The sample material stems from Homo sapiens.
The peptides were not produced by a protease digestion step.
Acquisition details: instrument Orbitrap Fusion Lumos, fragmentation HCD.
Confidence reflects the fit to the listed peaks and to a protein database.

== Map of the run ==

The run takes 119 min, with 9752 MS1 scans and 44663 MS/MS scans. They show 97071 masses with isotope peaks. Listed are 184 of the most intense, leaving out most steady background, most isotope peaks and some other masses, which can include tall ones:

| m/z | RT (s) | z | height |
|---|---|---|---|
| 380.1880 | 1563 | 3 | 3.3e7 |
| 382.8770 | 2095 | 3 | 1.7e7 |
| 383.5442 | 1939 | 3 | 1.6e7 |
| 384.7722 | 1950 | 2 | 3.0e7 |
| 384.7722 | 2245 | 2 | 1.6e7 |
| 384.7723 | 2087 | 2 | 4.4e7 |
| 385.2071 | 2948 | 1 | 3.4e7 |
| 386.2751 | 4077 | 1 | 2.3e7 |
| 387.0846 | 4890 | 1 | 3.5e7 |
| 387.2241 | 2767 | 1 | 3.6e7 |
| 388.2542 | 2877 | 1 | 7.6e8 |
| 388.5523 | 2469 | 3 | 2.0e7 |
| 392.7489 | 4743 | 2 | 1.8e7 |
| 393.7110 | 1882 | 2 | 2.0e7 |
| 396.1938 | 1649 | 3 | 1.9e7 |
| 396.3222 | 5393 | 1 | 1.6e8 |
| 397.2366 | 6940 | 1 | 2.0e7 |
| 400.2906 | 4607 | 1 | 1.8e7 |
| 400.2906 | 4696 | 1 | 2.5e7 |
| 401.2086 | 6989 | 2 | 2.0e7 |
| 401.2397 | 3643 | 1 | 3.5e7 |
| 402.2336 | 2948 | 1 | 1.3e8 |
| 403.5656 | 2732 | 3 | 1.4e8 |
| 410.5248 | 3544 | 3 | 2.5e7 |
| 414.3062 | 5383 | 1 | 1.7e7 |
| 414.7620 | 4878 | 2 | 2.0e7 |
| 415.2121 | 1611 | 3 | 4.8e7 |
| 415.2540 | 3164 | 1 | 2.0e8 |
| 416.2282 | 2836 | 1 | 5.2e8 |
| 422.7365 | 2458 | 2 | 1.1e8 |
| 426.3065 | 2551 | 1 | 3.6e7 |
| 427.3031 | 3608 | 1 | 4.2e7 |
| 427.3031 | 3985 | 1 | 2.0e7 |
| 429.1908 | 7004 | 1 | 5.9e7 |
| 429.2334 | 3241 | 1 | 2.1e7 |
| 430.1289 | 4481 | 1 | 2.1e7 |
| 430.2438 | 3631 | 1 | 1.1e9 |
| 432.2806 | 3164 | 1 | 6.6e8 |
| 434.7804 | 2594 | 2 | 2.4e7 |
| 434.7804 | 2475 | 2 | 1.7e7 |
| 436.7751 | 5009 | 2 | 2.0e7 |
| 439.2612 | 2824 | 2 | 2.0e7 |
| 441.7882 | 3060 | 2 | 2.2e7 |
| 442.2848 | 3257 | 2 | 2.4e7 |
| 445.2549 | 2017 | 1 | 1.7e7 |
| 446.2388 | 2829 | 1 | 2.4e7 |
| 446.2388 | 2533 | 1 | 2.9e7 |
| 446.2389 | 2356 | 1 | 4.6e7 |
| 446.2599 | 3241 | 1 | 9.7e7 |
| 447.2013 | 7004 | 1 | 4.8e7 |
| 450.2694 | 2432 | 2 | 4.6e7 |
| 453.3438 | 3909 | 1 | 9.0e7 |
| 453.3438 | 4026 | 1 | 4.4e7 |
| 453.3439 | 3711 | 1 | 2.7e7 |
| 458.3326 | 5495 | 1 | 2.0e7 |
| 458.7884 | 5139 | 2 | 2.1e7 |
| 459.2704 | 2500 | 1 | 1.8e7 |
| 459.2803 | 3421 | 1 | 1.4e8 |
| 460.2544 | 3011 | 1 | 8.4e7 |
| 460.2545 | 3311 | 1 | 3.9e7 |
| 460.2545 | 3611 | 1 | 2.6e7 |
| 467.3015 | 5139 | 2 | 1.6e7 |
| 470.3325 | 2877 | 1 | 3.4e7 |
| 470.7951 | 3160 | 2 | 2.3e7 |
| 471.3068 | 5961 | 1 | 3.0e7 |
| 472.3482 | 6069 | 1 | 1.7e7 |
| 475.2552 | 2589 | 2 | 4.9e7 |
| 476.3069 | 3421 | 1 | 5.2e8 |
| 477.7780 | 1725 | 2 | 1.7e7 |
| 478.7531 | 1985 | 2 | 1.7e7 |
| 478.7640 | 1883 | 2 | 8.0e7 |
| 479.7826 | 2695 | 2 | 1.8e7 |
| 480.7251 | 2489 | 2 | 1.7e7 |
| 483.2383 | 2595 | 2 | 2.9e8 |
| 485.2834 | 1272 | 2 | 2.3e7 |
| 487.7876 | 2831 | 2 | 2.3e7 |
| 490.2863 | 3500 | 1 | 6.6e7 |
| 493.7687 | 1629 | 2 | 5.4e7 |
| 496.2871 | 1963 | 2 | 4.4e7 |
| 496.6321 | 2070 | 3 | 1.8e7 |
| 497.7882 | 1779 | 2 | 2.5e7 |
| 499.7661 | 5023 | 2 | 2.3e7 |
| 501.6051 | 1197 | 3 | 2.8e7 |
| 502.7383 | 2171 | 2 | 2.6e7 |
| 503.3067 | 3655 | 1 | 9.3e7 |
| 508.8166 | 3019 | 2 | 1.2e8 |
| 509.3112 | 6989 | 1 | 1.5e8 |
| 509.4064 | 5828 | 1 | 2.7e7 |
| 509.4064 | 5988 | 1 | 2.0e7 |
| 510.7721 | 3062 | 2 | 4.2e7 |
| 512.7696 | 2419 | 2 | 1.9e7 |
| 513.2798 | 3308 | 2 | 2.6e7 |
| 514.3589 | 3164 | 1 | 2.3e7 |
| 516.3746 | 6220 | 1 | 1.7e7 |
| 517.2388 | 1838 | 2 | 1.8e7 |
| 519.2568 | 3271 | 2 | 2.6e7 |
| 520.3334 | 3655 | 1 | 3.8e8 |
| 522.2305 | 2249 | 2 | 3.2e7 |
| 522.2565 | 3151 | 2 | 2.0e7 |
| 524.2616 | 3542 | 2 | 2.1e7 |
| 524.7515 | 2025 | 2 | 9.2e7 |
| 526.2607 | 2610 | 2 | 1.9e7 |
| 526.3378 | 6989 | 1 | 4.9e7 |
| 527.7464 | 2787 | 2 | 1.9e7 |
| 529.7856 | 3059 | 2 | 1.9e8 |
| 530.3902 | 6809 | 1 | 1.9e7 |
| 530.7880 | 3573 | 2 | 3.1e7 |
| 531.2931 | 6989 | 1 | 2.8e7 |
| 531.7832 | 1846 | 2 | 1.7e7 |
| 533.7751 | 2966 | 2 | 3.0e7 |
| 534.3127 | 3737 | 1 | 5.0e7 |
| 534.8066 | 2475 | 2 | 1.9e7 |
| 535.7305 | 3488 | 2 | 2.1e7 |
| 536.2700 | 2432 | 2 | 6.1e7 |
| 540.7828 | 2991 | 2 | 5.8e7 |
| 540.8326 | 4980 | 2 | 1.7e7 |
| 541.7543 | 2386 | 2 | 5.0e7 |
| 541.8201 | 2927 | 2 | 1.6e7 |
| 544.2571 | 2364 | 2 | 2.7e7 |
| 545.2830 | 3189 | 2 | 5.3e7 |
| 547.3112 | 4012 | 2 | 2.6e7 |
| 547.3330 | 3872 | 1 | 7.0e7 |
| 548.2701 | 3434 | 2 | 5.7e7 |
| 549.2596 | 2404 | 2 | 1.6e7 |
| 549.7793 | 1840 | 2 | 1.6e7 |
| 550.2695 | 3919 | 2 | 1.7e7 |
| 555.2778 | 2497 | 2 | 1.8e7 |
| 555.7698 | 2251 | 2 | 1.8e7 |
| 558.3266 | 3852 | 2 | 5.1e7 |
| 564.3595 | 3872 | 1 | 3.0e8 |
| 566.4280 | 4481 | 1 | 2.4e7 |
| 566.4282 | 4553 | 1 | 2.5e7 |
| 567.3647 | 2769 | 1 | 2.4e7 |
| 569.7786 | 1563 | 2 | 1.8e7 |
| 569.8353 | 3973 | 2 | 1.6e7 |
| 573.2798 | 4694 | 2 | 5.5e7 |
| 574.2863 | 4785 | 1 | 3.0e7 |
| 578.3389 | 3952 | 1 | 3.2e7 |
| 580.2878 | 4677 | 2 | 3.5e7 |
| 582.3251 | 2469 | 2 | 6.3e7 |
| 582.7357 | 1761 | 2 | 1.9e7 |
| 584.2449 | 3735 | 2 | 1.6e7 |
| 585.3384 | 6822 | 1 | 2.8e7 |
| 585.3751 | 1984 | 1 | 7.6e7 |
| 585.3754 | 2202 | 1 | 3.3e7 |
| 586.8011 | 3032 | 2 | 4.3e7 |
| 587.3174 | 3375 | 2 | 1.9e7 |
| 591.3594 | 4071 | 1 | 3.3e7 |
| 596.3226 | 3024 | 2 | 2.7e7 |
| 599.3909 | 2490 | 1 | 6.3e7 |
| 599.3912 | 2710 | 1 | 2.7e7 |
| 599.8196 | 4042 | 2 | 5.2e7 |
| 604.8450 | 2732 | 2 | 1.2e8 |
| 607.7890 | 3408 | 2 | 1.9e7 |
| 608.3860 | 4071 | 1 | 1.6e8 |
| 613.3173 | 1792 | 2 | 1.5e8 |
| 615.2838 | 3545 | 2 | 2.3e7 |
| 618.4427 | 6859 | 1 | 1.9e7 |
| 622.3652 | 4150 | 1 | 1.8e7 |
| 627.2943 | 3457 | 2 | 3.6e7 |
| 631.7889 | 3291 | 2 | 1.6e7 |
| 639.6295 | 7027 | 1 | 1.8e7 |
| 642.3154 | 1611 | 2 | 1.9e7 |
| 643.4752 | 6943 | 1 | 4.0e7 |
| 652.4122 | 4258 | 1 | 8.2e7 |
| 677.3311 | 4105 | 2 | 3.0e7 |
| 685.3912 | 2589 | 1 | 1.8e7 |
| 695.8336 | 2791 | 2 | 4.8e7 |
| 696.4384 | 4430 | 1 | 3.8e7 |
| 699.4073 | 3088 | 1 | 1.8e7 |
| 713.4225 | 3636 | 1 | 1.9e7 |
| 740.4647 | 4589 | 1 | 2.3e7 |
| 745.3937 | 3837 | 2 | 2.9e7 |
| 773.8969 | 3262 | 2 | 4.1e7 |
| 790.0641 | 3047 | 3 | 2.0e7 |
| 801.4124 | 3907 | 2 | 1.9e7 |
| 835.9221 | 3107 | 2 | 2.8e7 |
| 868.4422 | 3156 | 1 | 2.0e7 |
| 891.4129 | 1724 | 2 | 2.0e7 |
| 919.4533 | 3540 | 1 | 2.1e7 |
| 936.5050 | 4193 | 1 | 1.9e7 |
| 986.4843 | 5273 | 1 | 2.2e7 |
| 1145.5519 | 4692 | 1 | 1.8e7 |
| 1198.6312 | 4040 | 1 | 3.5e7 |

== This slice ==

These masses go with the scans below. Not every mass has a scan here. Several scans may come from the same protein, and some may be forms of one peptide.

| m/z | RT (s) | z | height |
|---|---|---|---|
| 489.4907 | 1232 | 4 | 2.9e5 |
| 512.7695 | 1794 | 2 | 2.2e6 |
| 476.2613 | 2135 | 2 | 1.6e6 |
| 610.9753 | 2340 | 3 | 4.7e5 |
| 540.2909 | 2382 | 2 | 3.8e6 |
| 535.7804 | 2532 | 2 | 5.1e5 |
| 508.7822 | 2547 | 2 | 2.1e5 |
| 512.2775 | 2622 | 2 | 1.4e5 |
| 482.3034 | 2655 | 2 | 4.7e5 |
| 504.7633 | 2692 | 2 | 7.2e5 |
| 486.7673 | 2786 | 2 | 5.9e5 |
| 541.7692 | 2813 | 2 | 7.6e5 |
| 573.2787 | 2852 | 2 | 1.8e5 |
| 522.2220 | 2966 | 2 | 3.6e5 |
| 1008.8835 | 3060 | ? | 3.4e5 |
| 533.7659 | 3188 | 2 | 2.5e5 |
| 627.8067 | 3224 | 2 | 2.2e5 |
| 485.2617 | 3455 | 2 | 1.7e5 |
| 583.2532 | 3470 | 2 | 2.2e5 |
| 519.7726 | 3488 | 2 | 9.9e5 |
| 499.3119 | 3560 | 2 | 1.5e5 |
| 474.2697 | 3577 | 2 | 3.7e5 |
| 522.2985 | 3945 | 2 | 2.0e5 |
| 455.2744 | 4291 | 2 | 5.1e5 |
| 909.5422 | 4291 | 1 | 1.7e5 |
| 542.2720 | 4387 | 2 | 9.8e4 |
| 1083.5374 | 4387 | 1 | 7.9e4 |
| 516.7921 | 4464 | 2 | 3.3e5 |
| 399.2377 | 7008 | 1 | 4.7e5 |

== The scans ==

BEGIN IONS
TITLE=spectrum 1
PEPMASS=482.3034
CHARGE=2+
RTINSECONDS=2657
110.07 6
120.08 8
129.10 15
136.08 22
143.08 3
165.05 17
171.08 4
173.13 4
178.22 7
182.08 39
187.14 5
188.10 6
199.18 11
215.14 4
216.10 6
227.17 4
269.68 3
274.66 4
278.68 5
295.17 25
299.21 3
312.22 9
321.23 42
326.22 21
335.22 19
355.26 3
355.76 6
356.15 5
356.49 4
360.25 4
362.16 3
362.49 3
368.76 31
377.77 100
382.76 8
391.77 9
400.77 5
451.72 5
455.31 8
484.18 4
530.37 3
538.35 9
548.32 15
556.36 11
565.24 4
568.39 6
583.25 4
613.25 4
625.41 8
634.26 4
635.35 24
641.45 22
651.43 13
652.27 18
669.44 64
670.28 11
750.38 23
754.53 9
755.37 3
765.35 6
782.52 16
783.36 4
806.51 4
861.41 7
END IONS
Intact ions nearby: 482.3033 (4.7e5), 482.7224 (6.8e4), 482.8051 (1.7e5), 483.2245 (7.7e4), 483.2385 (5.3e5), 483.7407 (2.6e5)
Ion assignments:
- 182.08: y1 +Y
- 295.17: y2 +L
- 455.31: b4
- 556.36: b5 +T
- 278.68: b5^2
- 669.44: b6 +I
- 335.22: b6^2
- 782.52: b7 +L
- 391.77: b7^2
- 538.35: b5-H2O
- 269.68: b5-H2O^2
- 651.43: b6-H2O
- 326.22: b6-H2O^2
- 382.76: b7-H2O^2
- 641.45: a6
- 754.53: a7
- 136.08: immonium Y
Shortlist:
* RVKATILY, probability 0.70
* other, probability 0.30

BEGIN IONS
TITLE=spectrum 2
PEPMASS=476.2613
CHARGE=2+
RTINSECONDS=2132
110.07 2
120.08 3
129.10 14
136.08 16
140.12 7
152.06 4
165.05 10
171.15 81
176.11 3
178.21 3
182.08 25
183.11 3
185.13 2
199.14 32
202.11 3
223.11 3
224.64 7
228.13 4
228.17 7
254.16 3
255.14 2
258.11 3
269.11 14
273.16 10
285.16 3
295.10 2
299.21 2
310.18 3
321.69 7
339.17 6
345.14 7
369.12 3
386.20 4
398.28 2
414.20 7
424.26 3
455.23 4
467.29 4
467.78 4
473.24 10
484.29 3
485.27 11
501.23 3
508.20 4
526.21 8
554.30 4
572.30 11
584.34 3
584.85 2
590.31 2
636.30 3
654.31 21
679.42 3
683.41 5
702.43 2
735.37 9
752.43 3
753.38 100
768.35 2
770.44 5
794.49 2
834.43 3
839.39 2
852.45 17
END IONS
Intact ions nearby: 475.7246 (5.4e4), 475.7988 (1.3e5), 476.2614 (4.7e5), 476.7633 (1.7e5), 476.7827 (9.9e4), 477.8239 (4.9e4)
Ion assignments:
- 182.08: y1 +Y
- 269.11: y2 +S
- 526.21: y5 +AGE
- 654.31: y6 +K
- 753.38: y7 +V
- 852.45: y8 +V
- 199.14: b2 +VV
- 683.41: b7
- 770.44: b8 +S
- 508.20: y5-H2O
- 636.30: y6-H2O
- 735.37: y7-H2O
- 834.43: y8-H2O
- 752.43: b8-H2O
- 171.15: a2
- 228.17: int(VK)
- 258.11: int(AGE)
- 299.21: int(VKA)
- 345.14: int(AGES)
- 386.20: int(KAGE)
- 398.28: int(VVKA)
- 136.08: immonium Y
Shortlist:
* VVVKAGESY, probability 0.99

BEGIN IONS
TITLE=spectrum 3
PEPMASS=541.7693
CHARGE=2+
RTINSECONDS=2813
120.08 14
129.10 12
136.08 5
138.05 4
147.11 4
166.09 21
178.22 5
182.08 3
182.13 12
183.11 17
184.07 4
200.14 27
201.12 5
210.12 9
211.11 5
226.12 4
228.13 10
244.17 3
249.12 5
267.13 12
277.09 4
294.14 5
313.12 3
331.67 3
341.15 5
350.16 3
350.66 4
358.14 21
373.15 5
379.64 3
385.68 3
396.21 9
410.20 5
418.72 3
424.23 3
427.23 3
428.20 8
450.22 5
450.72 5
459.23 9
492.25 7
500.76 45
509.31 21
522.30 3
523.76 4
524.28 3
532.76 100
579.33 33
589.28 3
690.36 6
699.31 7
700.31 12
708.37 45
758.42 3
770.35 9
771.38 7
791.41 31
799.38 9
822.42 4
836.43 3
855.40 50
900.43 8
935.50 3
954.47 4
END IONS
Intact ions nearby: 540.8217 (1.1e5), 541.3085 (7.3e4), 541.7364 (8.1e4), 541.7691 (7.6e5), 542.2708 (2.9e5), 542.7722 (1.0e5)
Ion assignments:
- 166.09: y1 +F
- 267.13: y2 +T
- 522.30: y4 +RV
- 579.33: y5 +G
- 708.37: y6 +E
- 855.40: y7 +M(ox)
- 428.20: y7^2
- 954.47: y8 +V
- 228.13: b2 +QV
- 459.23: b8^2
- 249.12: y2-H2O
- 690.36: y6-H2O
- 791.41: y7-CH4SO
- 396.21: y7-CH4SO^2
- 210.12: b2-H2O
- 211.11: b2-NH3
- 358.14: b3-NH3
- 700.31: b6-NH3
- 350.66: b6-NH3^2
- 799.38: b7-NH3
- 900.43: b8-NH3
- 450.22: b8-H2O^2
- 200.14: a2
- 532.76: precursor-H2O^2
- 183.11: int(VT-H2O)
- 201.12: int(VT)
- 277.09: int(M(ox)E)
- 120.08: immonium F
Shortlist:
* QVM(ox)EGRVTF, probability 0.99

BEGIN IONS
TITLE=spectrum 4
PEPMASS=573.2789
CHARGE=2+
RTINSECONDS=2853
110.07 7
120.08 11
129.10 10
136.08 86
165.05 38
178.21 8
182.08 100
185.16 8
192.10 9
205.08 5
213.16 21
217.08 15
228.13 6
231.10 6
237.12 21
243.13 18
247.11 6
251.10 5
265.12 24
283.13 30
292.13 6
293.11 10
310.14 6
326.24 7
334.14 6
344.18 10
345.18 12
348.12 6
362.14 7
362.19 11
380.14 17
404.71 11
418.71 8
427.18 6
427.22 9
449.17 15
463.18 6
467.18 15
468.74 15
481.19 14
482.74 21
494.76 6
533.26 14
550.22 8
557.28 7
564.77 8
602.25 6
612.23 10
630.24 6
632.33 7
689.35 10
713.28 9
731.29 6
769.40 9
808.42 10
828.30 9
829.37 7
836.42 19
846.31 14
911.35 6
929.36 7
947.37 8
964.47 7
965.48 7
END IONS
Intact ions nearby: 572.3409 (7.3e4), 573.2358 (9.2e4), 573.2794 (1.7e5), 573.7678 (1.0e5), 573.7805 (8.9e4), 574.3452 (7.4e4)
Ion assignments:
- 182.08: y1 +Y
- 310.14: y2 +Q
- 769.40: y6
- 533.26: b4
- 632.33: b5 +V
- 689.35: b6 +G
- 345.18: b6^2
- 836.42: b7 +F
- 418.71: b7^2
- 964.47: b8 +Q
- 482.74: b8^2
- 292.13: y2-H2O
- 293.11: y2-NH3
- 808.42: a7
- 564.77: precursor-NH3^2
- 110.07: immonium H
- 120.08: immonium F
- 136.08: immonium Y
- 965.48: b8 13C
Shortlist:
* (pyro)-QQHRVGFQY, probability 0.99

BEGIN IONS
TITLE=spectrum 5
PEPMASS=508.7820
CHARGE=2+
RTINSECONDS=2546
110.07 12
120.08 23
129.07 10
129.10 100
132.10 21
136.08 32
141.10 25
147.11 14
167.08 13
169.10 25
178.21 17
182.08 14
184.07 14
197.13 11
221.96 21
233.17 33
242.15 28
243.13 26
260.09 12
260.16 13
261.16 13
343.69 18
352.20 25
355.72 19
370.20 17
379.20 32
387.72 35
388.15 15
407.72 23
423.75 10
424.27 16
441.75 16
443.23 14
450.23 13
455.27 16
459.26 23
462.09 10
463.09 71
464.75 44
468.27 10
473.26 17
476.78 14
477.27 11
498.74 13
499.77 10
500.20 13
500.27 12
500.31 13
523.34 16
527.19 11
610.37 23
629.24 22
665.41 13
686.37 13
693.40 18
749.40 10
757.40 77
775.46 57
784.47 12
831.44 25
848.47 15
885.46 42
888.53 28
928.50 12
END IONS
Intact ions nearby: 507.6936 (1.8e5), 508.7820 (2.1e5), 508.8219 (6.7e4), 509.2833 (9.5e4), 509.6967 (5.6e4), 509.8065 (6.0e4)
Ion assignments:
- 132.10: y1 +L
- 260.16: y2 +Q
- 749.40: y6
- 848.47: y7 +V
- 473.26: y8^2 +P
- 169.10: b2 +AP
- 424.27: b4 +VR
- 523.34: b5 +V
- 610.37: b6 +S
- 757.40: b7 +M(ox)
- 379.20: b7^2
- 885.46: b8 +Q
- 443.23: b8^2
- 242.15: y2-H2O
- 243.13: y2-NH3
- 784.47: y7-CH4SO
- 831.44: y7-NH3
- 928.50: y8-NH3
- 464.75: y8-NH3^2
- 693.40: b7-CH4SO
- 370.20: b7-H2O^2
- 141.10: a2
- 476.78: precursor-CH4SO^2
- 499.77: precursor-H2O^2
- 500.27: precursor-NH3^2
- 686.37: int(PVRVSM(ox))
Shortlist:
* APVRVSM(ox)QL, probability 0.99

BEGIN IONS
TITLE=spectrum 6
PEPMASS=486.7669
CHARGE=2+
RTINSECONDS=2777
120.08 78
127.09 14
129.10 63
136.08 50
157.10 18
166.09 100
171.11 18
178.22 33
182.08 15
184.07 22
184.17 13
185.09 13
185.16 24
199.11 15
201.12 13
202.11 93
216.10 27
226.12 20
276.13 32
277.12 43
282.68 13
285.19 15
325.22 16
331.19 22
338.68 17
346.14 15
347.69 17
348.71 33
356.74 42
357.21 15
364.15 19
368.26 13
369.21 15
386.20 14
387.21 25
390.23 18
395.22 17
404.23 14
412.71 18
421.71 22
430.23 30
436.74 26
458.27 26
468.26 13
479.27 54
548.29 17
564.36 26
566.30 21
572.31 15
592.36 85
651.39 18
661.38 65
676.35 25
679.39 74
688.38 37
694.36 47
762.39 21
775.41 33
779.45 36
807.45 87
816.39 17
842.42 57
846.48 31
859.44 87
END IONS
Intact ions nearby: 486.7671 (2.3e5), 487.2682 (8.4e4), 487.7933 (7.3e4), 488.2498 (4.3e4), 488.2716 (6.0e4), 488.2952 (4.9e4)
Ion assignments:
- 166.09: y1 +F
- 762.39: y7
- 859.44: y8 +P
- 430.23: y8^2
- 592.36: b6
- 679.39: b7 +S
- 807.45: b8 +Q
- 404.23: b8^2
- 276.13: y2-H2O
- 277.12: y2-NH3
- 364.15: y3-NH3
- 842.42: y8-NH3
- 421.71: y8-NH3^2
- 661.38: b7-H2O
- 331.19: b7-H2O^2
- 395.22: b8-H2O^2
- 564.36: a6
- 651.39: a7
- 779.45: a8
- 216.10: int(SQ)
- 226.12: int(GPA)
- 479.27: int(PRGPA)
- 566.30: int(PRGPAS)
- 120.08: immonium F
Shortlist:
* IPRGPASQF, probability 0.95

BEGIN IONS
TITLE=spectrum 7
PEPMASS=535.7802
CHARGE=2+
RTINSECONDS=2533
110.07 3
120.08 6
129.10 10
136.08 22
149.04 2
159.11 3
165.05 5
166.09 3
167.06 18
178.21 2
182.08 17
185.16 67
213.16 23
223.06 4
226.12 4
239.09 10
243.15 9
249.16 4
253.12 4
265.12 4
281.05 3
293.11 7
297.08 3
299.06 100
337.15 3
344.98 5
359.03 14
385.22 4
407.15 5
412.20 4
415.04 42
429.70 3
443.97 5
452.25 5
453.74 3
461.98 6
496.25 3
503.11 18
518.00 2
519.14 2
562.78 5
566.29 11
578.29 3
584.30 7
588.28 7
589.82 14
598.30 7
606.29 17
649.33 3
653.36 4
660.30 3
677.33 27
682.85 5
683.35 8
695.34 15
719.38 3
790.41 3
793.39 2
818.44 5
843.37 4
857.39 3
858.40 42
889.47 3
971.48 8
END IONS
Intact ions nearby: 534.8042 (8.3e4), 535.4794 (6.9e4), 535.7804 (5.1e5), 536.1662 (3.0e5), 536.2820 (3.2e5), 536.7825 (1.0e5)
Ion assignments:
- 182.08: y1 +Y
- 253.12: y2 +A
- 452.25: y4 +KA
- 566.29: y5 +N
- 695.34: y6 +E
- 858.40: y7 +Y
- 429.70: y7^2
- 971.48: y8 +L
- 213.16: b2 +VL
- 818.44: b7
- 889.47: b8 +A
- 677.33: y6-H2O
- 185.16: a2
- 385.22: int(NKAA)
- 407.15: int(YEN)
- 136.08: immonium Y
Shortlist:
* VLYENKAAY, probability 0.99

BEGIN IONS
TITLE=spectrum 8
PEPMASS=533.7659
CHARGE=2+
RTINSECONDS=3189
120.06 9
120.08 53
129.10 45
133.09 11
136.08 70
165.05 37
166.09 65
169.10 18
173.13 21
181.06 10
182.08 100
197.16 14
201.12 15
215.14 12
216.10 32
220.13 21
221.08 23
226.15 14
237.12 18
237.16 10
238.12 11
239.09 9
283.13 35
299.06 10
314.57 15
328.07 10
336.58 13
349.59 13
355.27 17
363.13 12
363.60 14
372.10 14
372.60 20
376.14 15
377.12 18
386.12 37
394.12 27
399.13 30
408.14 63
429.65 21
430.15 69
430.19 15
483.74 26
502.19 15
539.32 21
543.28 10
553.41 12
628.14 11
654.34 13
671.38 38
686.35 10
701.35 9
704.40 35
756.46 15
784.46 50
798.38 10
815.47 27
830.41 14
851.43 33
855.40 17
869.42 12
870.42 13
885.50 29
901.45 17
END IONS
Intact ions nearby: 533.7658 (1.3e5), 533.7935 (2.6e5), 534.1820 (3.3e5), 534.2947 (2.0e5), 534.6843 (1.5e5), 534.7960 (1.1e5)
Ion assignments:
- 166.09: y1 +F
- 237.12: y2 +A
- 704.40: y6
- 851.43: y7 +M(ox)
- 216.10: b2 +SQ
- 363.13: b3 +M(ox)
- 830.41: b7
- 901.45: b8 +A
- 120.08: immonium F
Shortlist:
* SQM(ox)PKLEAF, probability 0.95

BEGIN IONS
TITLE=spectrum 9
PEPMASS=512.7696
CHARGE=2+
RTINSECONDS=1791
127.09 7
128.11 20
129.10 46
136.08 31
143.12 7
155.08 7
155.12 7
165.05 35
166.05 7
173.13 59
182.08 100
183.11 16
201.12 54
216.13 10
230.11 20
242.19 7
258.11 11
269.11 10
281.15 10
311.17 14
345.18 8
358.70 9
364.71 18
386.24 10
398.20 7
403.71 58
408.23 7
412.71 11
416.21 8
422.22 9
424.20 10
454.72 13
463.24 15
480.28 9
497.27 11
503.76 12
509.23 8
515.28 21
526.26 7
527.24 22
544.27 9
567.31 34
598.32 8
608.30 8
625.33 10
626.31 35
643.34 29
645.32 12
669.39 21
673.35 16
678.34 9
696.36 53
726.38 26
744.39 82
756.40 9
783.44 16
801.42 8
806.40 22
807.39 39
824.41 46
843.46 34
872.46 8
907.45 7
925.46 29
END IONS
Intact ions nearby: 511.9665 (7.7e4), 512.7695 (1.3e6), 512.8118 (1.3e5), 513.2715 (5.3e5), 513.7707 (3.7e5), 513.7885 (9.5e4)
Ion assignments:
- 182.08: y1 +Y
- 281.15: y2 +V
- 480.28: y4 +KA
- 567.31: y5 +S
- 696.36: y6 +E
- 824.41: y7 +Q
- 412.71: y7^2
- 925.46: y8 +T
- 463.24: y8^2
- 201.12: b2 +VT
- 673.35: b6
- 744.39: b7 +A
- 843.46: b8 +V
- 678.34: y6-H2O
- 806.40: y7-H2O
- 807.39: y7-NH3
- 403.71: y7-H2O^2
- 907.45: y8-H2O
- 454.72: y8-NH3^2
- 183.11: b2-H2O
- 311.17: b3-H2O
- 527.24: b5-H2O
- 726.38: b7-H2O
- 173.13: a2
- 503.76: precursor-H2O^2
- 216.13: int(SK)
- 230.11: int(TQ)
- 258.11: int(QE)
- 345.18: int(ESK)
- 386.24: int(SKAV)
- 416.21: int(ESKA)
- 136.08: immonium Y
Shortlist:
* VTQESKAVY, probability 0.99

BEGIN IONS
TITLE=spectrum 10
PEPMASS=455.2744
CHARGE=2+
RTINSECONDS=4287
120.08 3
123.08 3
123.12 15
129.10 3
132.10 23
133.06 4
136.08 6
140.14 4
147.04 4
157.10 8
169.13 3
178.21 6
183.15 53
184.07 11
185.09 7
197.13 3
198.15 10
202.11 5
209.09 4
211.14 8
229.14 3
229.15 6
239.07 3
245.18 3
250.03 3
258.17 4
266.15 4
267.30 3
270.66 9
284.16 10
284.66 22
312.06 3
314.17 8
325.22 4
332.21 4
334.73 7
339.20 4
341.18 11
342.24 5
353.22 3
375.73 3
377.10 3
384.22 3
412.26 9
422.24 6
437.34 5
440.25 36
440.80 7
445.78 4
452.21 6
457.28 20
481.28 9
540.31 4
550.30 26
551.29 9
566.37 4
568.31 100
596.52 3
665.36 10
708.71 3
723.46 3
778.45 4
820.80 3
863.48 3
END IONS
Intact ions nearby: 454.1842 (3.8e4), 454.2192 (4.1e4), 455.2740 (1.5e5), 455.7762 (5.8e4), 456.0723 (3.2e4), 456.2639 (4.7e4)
Ion assignments:
- 132.10: y1 +L
- 245.18: y2 +I
- 342.24: y3 +P
- 185.09: b2 +SP
- 284.16: b3 +V
- 341.18: b4 +G
- 440.25: b5 +V
- 568.31: b6 +Q
- 665.36: b7 +P
- 778.45: b8 +I
- 266.15: b3-H2O
- 422.24: b5-H2O
- 550.30: b6-H2O
- 157.10: a2
- 412.26: a5
- 540.31: a6
- 169.13: int(PV-CO)
- 183.15: int(PI-CO)
- 197.13: int(PV)
- 211.14: int(PI)
- 339.20: int(QPI)
- 353.22: int(PVGV)
- 384.22: int(VGVQ)
- 481.28: int(PVGVQ)
Shortlist:
* SPVGVQPIL, probability 0.98

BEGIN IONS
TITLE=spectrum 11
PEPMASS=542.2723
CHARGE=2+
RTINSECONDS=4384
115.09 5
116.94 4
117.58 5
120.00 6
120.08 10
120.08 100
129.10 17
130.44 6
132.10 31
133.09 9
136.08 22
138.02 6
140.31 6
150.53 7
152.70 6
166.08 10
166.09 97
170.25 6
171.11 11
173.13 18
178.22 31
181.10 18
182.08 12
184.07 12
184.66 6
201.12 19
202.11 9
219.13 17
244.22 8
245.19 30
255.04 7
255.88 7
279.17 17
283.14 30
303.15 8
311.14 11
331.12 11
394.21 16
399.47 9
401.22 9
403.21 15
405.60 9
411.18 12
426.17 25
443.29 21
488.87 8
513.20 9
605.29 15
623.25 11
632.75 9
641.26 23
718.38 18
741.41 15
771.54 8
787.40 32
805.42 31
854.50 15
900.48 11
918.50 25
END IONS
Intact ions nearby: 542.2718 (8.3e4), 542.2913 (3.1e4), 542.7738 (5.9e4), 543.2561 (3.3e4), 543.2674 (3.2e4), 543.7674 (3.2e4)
Ion assignments:
- 132.10: y1 +I
- 245.19: y2 +L
- 443.29: y4 +PT
- 311.14: b2 +FY
- 426.17: b3 +D
- 513.20: b4 +S
- 641.26: b5 +Q
- 623.25: b5-H2O
- 283.14: a2
- 331.12: int(DSQ)
- 120.08: immonium F
- 136.08: immonium Y
Shortlist:
* FYDSQPTLI, probability 0.99

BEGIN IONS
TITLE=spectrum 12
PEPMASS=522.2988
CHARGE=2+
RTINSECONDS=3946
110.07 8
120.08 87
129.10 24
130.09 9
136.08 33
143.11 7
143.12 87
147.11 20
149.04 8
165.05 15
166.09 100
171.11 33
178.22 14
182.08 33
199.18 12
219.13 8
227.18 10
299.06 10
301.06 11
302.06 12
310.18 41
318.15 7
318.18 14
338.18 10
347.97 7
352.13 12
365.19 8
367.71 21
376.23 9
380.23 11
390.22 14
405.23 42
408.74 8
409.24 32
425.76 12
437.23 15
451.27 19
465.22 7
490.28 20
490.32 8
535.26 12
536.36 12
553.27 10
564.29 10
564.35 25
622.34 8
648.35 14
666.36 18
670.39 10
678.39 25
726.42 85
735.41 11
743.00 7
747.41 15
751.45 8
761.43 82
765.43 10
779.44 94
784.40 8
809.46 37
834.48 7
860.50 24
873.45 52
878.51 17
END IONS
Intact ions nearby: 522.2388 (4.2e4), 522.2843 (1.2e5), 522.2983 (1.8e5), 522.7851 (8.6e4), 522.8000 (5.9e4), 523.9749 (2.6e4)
Ion assignments:
- 166.09: y1 +F
- 227.18: b2 +IL
- 451.27: b4 +SH
- 564.35: b5 +I
- 678.39: b6 +N
- 779.44: b7 +T
- 390.22: b7^2
- 878.51: b8 +V
- 761.43: b7-H2O
- 860.50: b8-H2O
- 199.18: a2
- 536.36: a5
- 751.45: a7
- 338.18: int(LSH)
- 365.19: int(HIN)
- 110.07: immonium H
- 120.08: immonium F
Shortlist:
* ILSHINTVF, probability 0.95
Likely also present: GLM(ox)GFIVYK/2 at m/z 522.28, with y1 147.11, b2 171.11, y2 310.18, b3 318.15, y3 409.24, y6 726.42, y7 873.45

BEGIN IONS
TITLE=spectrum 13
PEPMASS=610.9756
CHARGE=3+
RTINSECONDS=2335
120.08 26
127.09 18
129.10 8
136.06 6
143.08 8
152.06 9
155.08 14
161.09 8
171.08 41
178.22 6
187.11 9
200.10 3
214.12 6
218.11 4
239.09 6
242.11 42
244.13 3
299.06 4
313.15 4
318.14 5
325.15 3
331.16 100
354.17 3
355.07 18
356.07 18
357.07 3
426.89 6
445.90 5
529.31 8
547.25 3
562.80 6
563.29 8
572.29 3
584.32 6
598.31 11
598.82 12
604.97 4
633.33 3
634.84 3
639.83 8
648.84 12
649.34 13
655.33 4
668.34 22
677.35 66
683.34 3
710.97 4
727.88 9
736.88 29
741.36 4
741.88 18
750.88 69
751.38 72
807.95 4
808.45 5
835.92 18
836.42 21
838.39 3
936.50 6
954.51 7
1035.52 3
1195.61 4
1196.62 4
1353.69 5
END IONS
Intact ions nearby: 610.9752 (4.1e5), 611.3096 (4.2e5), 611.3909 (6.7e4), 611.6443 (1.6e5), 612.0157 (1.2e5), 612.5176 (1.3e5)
Ion assignments: none
Shortlist: unidentified

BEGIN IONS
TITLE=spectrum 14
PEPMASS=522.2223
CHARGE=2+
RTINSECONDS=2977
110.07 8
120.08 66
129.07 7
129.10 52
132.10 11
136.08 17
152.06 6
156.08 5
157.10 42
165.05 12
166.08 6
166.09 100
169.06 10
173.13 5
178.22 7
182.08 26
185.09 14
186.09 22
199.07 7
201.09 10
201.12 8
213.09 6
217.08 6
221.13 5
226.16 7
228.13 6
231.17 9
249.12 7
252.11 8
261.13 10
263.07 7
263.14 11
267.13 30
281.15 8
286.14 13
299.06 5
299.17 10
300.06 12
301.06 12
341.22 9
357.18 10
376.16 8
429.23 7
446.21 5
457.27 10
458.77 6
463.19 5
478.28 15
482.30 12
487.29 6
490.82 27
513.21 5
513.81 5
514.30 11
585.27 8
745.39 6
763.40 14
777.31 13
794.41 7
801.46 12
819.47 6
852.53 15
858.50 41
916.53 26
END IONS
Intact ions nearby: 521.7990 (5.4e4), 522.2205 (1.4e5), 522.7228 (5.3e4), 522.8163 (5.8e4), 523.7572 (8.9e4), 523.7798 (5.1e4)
Ion assignments:
- 166.09: y1 +F
- 267.13: y2 +T
- 186.09: b2 +GQ
- 299.17: b3 +I
- 446.21: b4 +M(ox)
- 777.31: b7 +DSE
- 249.12: y2-H2O
- 169.06: b2-NH3
- 376.16: int(IM(ox)D)
- 120.08: immonium F
Shortlist:
* GQIM(ox)DSETF, probability 0.99

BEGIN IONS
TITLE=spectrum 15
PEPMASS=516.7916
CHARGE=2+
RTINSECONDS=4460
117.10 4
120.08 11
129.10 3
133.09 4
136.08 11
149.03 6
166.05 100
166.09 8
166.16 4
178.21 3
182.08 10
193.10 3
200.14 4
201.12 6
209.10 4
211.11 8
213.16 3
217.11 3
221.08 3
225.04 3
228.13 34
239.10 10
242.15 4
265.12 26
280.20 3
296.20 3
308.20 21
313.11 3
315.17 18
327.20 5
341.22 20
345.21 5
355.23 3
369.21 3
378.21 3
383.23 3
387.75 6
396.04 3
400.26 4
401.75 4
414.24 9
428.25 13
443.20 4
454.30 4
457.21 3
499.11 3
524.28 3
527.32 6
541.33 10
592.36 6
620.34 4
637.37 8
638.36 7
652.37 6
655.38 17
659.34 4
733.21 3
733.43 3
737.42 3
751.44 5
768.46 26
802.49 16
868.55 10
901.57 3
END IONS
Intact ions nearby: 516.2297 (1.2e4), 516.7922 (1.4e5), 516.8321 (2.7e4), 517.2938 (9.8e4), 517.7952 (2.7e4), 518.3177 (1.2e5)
Ion assignments:
- 166.05: y1 +M(ox)
- 265.12: y2 +V
- 378.21: y3 +L
- 228.13: b2 +VQ
- 341.22: b3 +I
- 454.30: b4 +L
- 541.33: b5 +S
- 655.38: b6 +N
- 768.46: b7 +L
- 201.12: y2-CH4SO
- 428.25: y4-CH4SO
- 211.11: b2-NH3
- 637.37: b6-H2O
- 638.36: b6-NH3
- 751.44: b7-NH3
- 200.14: a2
- 213.16: int(LV)
- 242.15: int(QI)
- 315.17: int(LSN)
- 327.20: int(NLV)
- 355.23: int(QIL)
- 414.24: int(SNLV)
Shortlist:
* VQILSNLVM(ox), probability 0.99

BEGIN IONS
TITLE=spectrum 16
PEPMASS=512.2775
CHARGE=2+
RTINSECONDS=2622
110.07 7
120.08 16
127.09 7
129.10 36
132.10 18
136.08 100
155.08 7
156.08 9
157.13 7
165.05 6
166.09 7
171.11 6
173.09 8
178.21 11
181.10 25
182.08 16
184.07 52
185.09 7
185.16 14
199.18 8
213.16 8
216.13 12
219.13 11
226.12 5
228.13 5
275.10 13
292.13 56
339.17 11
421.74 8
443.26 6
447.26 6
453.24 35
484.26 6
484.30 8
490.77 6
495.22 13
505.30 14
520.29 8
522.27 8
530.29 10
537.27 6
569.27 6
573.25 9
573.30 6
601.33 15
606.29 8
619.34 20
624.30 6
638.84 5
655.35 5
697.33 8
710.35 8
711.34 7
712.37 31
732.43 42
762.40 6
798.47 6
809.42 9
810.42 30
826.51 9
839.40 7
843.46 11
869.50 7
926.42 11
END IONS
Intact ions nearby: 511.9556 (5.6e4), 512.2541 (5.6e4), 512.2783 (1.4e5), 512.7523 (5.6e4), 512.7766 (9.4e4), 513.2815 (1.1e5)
Ion assignments:
- 132.10: y1 +L
- 505.30: y5
- 619.34: y6 +N
- 732.43: y7 +I
- 292.13: b2 +YQ
- 606.29: b5 +INS
- 601.33: y6-H2O
- 843.46: y8-NH3
- 421.74: y8-H2O^2
- 275.10: b2-NH3
- 443.26: int(INSK)
- 136.08: immonium Y
Shortlist:
* YQINSKSAL, probability 0.99

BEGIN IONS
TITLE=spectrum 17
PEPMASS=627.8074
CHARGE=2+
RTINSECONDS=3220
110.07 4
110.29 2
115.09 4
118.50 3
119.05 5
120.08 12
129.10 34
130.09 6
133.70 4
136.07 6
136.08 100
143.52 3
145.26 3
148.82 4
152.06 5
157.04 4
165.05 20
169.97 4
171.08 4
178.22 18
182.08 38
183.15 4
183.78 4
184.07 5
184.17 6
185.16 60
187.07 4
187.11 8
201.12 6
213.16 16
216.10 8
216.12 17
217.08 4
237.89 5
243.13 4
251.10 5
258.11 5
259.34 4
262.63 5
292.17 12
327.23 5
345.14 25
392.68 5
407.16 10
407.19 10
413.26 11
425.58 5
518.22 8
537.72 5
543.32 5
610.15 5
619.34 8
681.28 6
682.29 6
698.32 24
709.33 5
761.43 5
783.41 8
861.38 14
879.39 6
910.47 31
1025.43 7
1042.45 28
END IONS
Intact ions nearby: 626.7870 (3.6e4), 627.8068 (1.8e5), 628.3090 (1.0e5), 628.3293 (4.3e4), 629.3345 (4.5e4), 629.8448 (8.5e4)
Ion assignments:
- 182.08: y1 +Y
- 345.14: y2 +Y
- 879.39: y6
- 1042.45: y7 +Y
- 213.16: b2 +VI
- 619.34: b5 +YKD
- 910.47: b7 +YQ
- 861.38: y6-H2O
- 1025.43: y7-NH3
- 185.16: a2
- 292.17: int(YK)
- 407.16: int(DYQ)
- 407.19: int(YKD)
- 136.08: immonium Y
Shortlist:
* VIYKDYQYY, probability 0.98

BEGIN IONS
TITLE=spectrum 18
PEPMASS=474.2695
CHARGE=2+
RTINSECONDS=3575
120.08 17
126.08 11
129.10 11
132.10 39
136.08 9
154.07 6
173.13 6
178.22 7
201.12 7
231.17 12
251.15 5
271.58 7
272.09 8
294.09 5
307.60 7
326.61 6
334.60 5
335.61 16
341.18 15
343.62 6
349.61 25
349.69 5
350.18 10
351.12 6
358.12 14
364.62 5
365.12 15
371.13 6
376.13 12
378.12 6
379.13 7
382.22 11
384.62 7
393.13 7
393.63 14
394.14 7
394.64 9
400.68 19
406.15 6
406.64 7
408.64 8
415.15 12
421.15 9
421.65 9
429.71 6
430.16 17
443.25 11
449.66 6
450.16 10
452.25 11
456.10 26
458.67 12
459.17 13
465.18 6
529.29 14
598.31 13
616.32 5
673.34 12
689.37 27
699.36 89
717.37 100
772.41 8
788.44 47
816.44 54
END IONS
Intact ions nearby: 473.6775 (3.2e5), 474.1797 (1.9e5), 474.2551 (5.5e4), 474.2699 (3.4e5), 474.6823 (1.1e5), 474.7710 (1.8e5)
Ion assignments:
- 132.10: y1 +L
- 231.17: y2 +V
- 382.22: b4
- 529.29: b5 +F
- 616.32: b6 +S
- 717.37: b7 +T
- 816.44: b8 +V
- 598.31: b6-H2O
- 699.36: b7-H2O
- 350.18: b7-H2O^2
- 689.37: a7
- 788.44: a8
- 120.08: immonium F
Shortlist:
* RPGAFSTVL, probability 0.99

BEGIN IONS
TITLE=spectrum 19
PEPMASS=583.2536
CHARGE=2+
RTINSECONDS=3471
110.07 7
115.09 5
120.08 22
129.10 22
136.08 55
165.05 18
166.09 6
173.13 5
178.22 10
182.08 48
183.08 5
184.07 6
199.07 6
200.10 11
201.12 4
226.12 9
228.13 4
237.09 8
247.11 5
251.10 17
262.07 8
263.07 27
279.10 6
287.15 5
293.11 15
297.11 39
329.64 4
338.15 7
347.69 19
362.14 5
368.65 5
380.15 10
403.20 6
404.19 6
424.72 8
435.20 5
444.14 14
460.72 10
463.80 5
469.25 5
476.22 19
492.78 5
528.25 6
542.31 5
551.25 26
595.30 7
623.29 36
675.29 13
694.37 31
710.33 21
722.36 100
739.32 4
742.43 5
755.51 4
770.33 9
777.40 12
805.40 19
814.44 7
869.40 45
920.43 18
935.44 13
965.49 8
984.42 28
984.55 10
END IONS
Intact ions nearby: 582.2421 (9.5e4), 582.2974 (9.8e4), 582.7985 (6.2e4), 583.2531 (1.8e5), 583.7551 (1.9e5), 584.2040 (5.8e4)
Ion assignments:
- 182.08: y1 +Y
- 297.11: y2 +D
- 444.14: y3 +M(ox)
- 476.22: b4
- 623.29: b5 +F
- 722.36: b6 +V
- 869.40: b7 +M(ox)
- 435.20: b7^2
- 984.42: b8 +D
- 279.10: y2-H2O
- 380.15: y3-CH4SO
- 287.15: b2-NH3
- 805.40: b7-CH4SO
- 920.43: b8-CH4SO
- 595.30: a5
- 694.37: a6
- 551.25: precursor-CH4SO^2
- 247.11: int(VM(ox))
- 263.07: int(M(ox)D)
- 362.14: int(VM(ox)D)
- 120.08: immonium F
- 136.08: immonium Y
Shortlist:
* FRGDFVM(ox)DY, probability 0.99

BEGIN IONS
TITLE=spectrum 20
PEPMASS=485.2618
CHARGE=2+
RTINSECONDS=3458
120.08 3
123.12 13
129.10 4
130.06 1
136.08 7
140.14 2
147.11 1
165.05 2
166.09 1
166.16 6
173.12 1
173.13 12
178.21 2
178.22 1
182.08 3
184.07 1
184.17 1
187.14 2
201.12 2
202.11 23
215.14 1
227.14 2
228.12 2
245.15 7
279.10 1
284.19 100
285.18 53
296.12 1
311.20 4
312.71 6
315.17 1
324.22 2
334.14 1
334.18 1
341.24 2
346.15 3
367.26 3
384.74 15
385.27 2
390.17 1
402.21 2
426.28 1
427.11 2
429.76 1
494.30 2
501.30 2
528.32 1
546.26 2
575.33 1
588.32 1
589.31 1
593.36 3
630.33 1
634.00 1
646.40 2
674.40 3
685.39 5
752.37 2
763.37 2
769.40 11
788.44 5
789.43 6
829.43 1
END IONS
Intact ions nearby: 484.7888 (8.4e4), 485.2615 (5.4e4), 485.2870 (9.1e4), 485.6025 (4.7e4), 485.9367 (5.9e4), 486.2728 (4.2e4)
Ion assignments:
- 182.08: y1 +Y
- 296.12: y2 +N
- 769.40: y6
- 201.12: b2 +SI
- 575.33: b5 +FRA
- 674.40: b6 +V
- 788.44: b7 +N
- 279.10: y2-NH3
- 752.37: y6-NH3
- 173.13: a2
- 646.40: a6
- 120.08: immonium F
- 136.08: immonium Y
Shortlist:
* SIFRAVNY, probability 0.90

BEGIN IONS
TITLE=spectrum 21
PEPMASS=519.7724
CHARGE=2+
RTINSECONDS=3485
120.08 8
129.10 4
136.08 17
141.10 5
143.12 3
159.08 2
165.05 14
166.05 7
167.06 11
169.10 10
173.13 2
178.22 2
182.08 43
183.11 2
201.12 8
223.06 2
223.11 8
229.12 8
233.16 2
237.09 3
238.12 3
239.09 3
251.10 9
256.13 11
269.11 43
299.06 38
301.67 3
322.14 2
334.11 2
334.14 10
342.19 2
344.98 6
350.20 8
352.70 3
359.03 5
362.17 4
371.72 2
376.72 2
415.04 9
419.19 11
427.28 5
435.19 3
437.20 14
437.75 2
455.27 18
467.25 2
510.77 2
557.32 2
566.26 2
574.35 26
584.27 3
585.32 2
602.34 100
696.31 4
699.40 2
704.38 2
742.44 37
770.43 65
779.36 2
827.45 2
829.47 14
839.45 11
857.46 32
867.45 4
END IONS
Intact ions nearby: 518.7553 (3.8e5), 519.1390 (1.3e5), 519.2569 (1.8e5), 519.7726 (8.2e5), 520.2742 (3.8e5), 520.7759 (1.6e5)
Ion assignments:
- 182.08: y1 +Y
- 269.11: y2 +S
- 437.20: y4 +PA
- 584.27: y5 +F
- 342.19: b3 +RQG
- 455.27: b4 +I
- 602.34: b5 +F
- 301.67: b5^2
- 699.40: b6 +P
- 350.20: b6^2
- 770.43: b7 +A
- 857.46: b8 +S
- 251.10: y2-H2O
- 322.14: y3-H2O
- 419.19: y4-H2O
- 566.26: y5-H2O
- 585.32: b5-NH3
- 376.72: b7-H2O^2
- 839.45: b8-H2O
- 427.28: a4
- 574.35: a5
- 742.44: a7
- 829.47: a8
- 510.77: precursor-H2O^2
- 141.10: int(PA-CO)
- 159.08: int(AS)
- 169.10: int(PA)
- 238.12: int(PAS-H2O)
- 256.13: int(PAS)
- 120.08: immonium F
- 136.08: immonium Y
Shortlist:
* RQGIFPASY, probability 0.99

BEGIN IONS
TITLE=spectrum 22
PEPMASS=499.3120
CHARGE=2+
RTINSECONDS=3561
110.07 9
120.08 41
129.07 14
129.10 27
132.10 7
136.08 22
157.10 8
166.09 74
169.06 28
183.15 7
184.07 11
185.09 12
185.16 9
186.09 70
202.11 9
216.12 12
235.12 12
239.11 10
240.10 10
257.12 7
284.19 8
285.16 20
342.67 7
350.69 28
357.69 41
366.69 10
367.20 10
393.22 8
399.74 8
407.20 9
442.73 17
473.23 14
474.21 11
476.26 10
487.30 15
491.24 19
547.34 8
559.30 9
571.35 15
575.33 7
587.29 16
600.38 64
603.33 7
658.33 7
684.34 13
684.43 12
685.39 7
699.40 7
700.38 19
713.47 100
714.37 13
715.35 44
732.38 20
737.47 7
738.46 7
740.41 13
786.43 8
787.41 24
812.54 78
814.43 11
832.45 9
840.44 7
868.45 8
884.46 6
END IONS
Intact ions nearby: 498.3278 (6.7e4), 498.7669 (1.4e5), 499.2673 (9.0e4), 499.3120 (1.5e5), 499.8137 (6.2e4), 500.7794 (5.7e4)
Ion assignments:
- 132.10: y1 +L
- 487.30: y4 +RAQ
- 600.38: y5 +L
- 713.47: y6 +L
- 812.54: y7 +V
- 186.09: b2 +GQ
- 285.16: b3 +V
- 738.46: b7
- 169.06: b2-NH3
Shortlist:
* GQVLLRAQL, probability 0.99

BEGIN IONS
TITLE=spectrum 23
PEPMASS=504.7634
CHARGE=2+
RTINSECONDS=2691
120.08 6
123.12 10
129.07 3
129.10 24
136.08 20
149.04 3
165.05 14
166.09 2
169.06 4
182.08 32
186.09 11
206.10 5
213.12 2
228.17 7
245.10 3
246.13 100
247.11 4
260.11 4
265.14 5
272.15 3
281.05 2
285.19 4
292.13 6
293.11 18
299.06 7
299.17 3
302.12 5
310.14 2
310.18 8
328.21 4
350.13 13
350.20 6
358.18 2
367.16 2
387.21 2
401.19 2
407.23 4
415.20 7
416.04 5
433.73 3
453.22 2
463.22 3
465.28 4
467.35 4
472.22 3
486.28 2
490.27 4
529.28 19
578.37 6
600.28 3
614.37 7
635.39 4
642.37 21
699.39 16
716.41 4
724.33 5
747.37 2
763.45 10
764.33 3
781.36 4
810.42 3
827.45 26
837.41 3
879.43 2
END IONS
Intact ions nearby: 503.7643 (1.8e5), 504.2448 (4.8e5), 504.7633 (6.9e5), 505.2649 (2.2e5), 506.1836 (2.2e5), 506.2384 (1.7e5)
Ion assignments:
- 182.08: y1 +Y
- 310.14: y2 +Q
- 367.16: y3 +G
- 724.33: y6 +PM(ox)I
- 781.36: y7 +G
- 228.17: b2 +KV
- 285.19: b3 +G
- 529.28: b5 +PM(ox)
- 265.14: b5^2
- 642.37: b6 +I
- 699.39: b7 +G
- 350.20: b7^2
- 827.45: b8 +Q
- 292.13: y2-H2O
- 293.11: y2-NH3
- 350.13: y3-NH3
- 463.22: y4-NH3
- 764.33: y7-NH3
- 465.28: b5-CH4SO
- 578.37: b6-CH4SO
- 635.39: b7-CH4SO
- 763.45: b8-CH4SO
- 810.42: b8-NH3
- 614.37: a6
- 299.17: int(IGQ)
- 302.12: int(GPM(ox))
- 358.18: int(PM(ox)I)
- 401.19: int(VGPM(ox))
- 415.20: int(GPM(ox)I)
- 136.08: immonium Y
Shortlist:
* KVGPM(ox)IGQY, probability 0.99

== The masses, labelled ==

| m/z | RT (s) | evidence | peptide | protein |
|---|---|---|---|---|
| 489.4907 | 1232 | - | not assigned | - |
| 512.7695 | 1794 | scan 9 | VTQESKAVY | ESYT1 |
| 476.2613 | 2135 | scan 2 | VVVKAGESY | SH2D3C |
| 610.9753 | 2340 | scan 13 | not assigned | - |
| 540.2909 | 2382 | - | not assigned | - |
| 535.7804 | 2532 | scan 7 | VLYENKAAY | NIBAN2 |
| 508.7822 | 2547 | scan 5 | APVRVSM(ox)QL | RELA |
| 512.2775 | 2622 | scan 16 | YQINSKSAL | MRC1 |
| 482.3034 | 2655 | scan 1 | RVKATILY (uncertain) | NOS3 (or a close relative), if the peptide is right |
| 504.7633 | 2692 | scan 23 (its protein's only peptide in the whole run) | KVGPM(ox)IGQY | WDR45 (rests on one peptide) |
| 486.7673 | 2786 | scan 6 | IPRGPASQF | YLPM1 |
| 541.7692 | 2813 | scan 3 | QVM(ox)EGRVTF | GGA2 |
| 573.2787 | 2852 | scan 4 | (pyro)-QQHRVGFQY | YLPM1 |
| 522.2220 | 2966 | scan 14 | GQIM(ox)DSETF | ZMPSTE24 |
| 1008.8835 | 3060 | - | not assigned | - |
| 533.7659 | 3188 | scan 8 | SQM(ox)PKLEAF | FAR2 |
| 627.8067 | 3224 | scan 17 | VIYKDYQYY | MRC1 |
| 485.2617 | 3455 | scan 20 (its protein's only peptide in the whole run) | SIFRAVNY | PTGR3 (rests on one peptide) |
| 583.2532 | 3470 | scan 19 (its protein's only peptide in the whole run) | FRGDFVM(ox)DY | UGT1A4 (or a close relative) (rests on one peptide) |
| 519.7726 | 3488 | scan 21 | RQGIFPASY | SORBS3 |
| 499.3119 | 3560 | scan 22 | GQVLLRAQL | ESYT1 |
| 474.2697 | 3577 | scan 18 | RPGAFSTVL | SORBS3 |
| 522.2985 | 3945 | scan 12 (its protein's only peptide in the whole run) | ILSHINTVF | GUCY1B1 (rests on one peptide) |
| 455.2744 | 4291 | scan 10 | SPVGVQPIL | HP (or a close relative) |
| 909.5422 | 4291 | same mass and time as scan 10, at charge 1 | SPVGVQPIL | HP (or a close relative) |
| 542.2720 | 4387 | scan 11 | FYDSQPTLI | ZMPSTE24 |
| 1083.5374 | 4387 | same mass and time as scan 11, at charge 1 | FYDSQPTLI | ZMPSTE24 |
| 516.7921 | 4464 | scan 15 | VQILSNLVM(ox) | NIBAN2 |
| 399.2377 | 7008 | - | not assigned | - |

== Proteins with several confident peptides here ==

- Scans 4 and 6: 2 peptides of YLP motif-containing protein 1 (YLPM1, P49750). These scans cover residues 394-402 and 812-820 of its 2146 residues.
- Scans 7 and 15: 2 peptides of Protein Niban 2 (NIBAN2, Q96TA1). These scans cover residues 99-107 and 234-242 of its 746 residues.
- Scans 9 and 22: 2 peptides of Extended synaptotagmin-1 (ESYT1, Q9BSJ8). These scans cover residues 510-518 and 902-910 of its 1104 residues.
- Scans 11 and 14: 2 peptides of CAAX prenyl protease 1 homolog (ZMPSTE24, O75844). These scans cover residues 56-64 and 378-386 of its 475 residues.
- Scans 16 and 17: 2 peptides of Macrophage mannose receptor 1 (MRC1, P22897). These scans cover residues 230-238 and 805-813 of its 1456 residues.
- Scans 18 and 21: 2 peptides of Vinexin (SORBS3, O60504). These scans cover residues 212-220 and 501-509 of its 671 residues.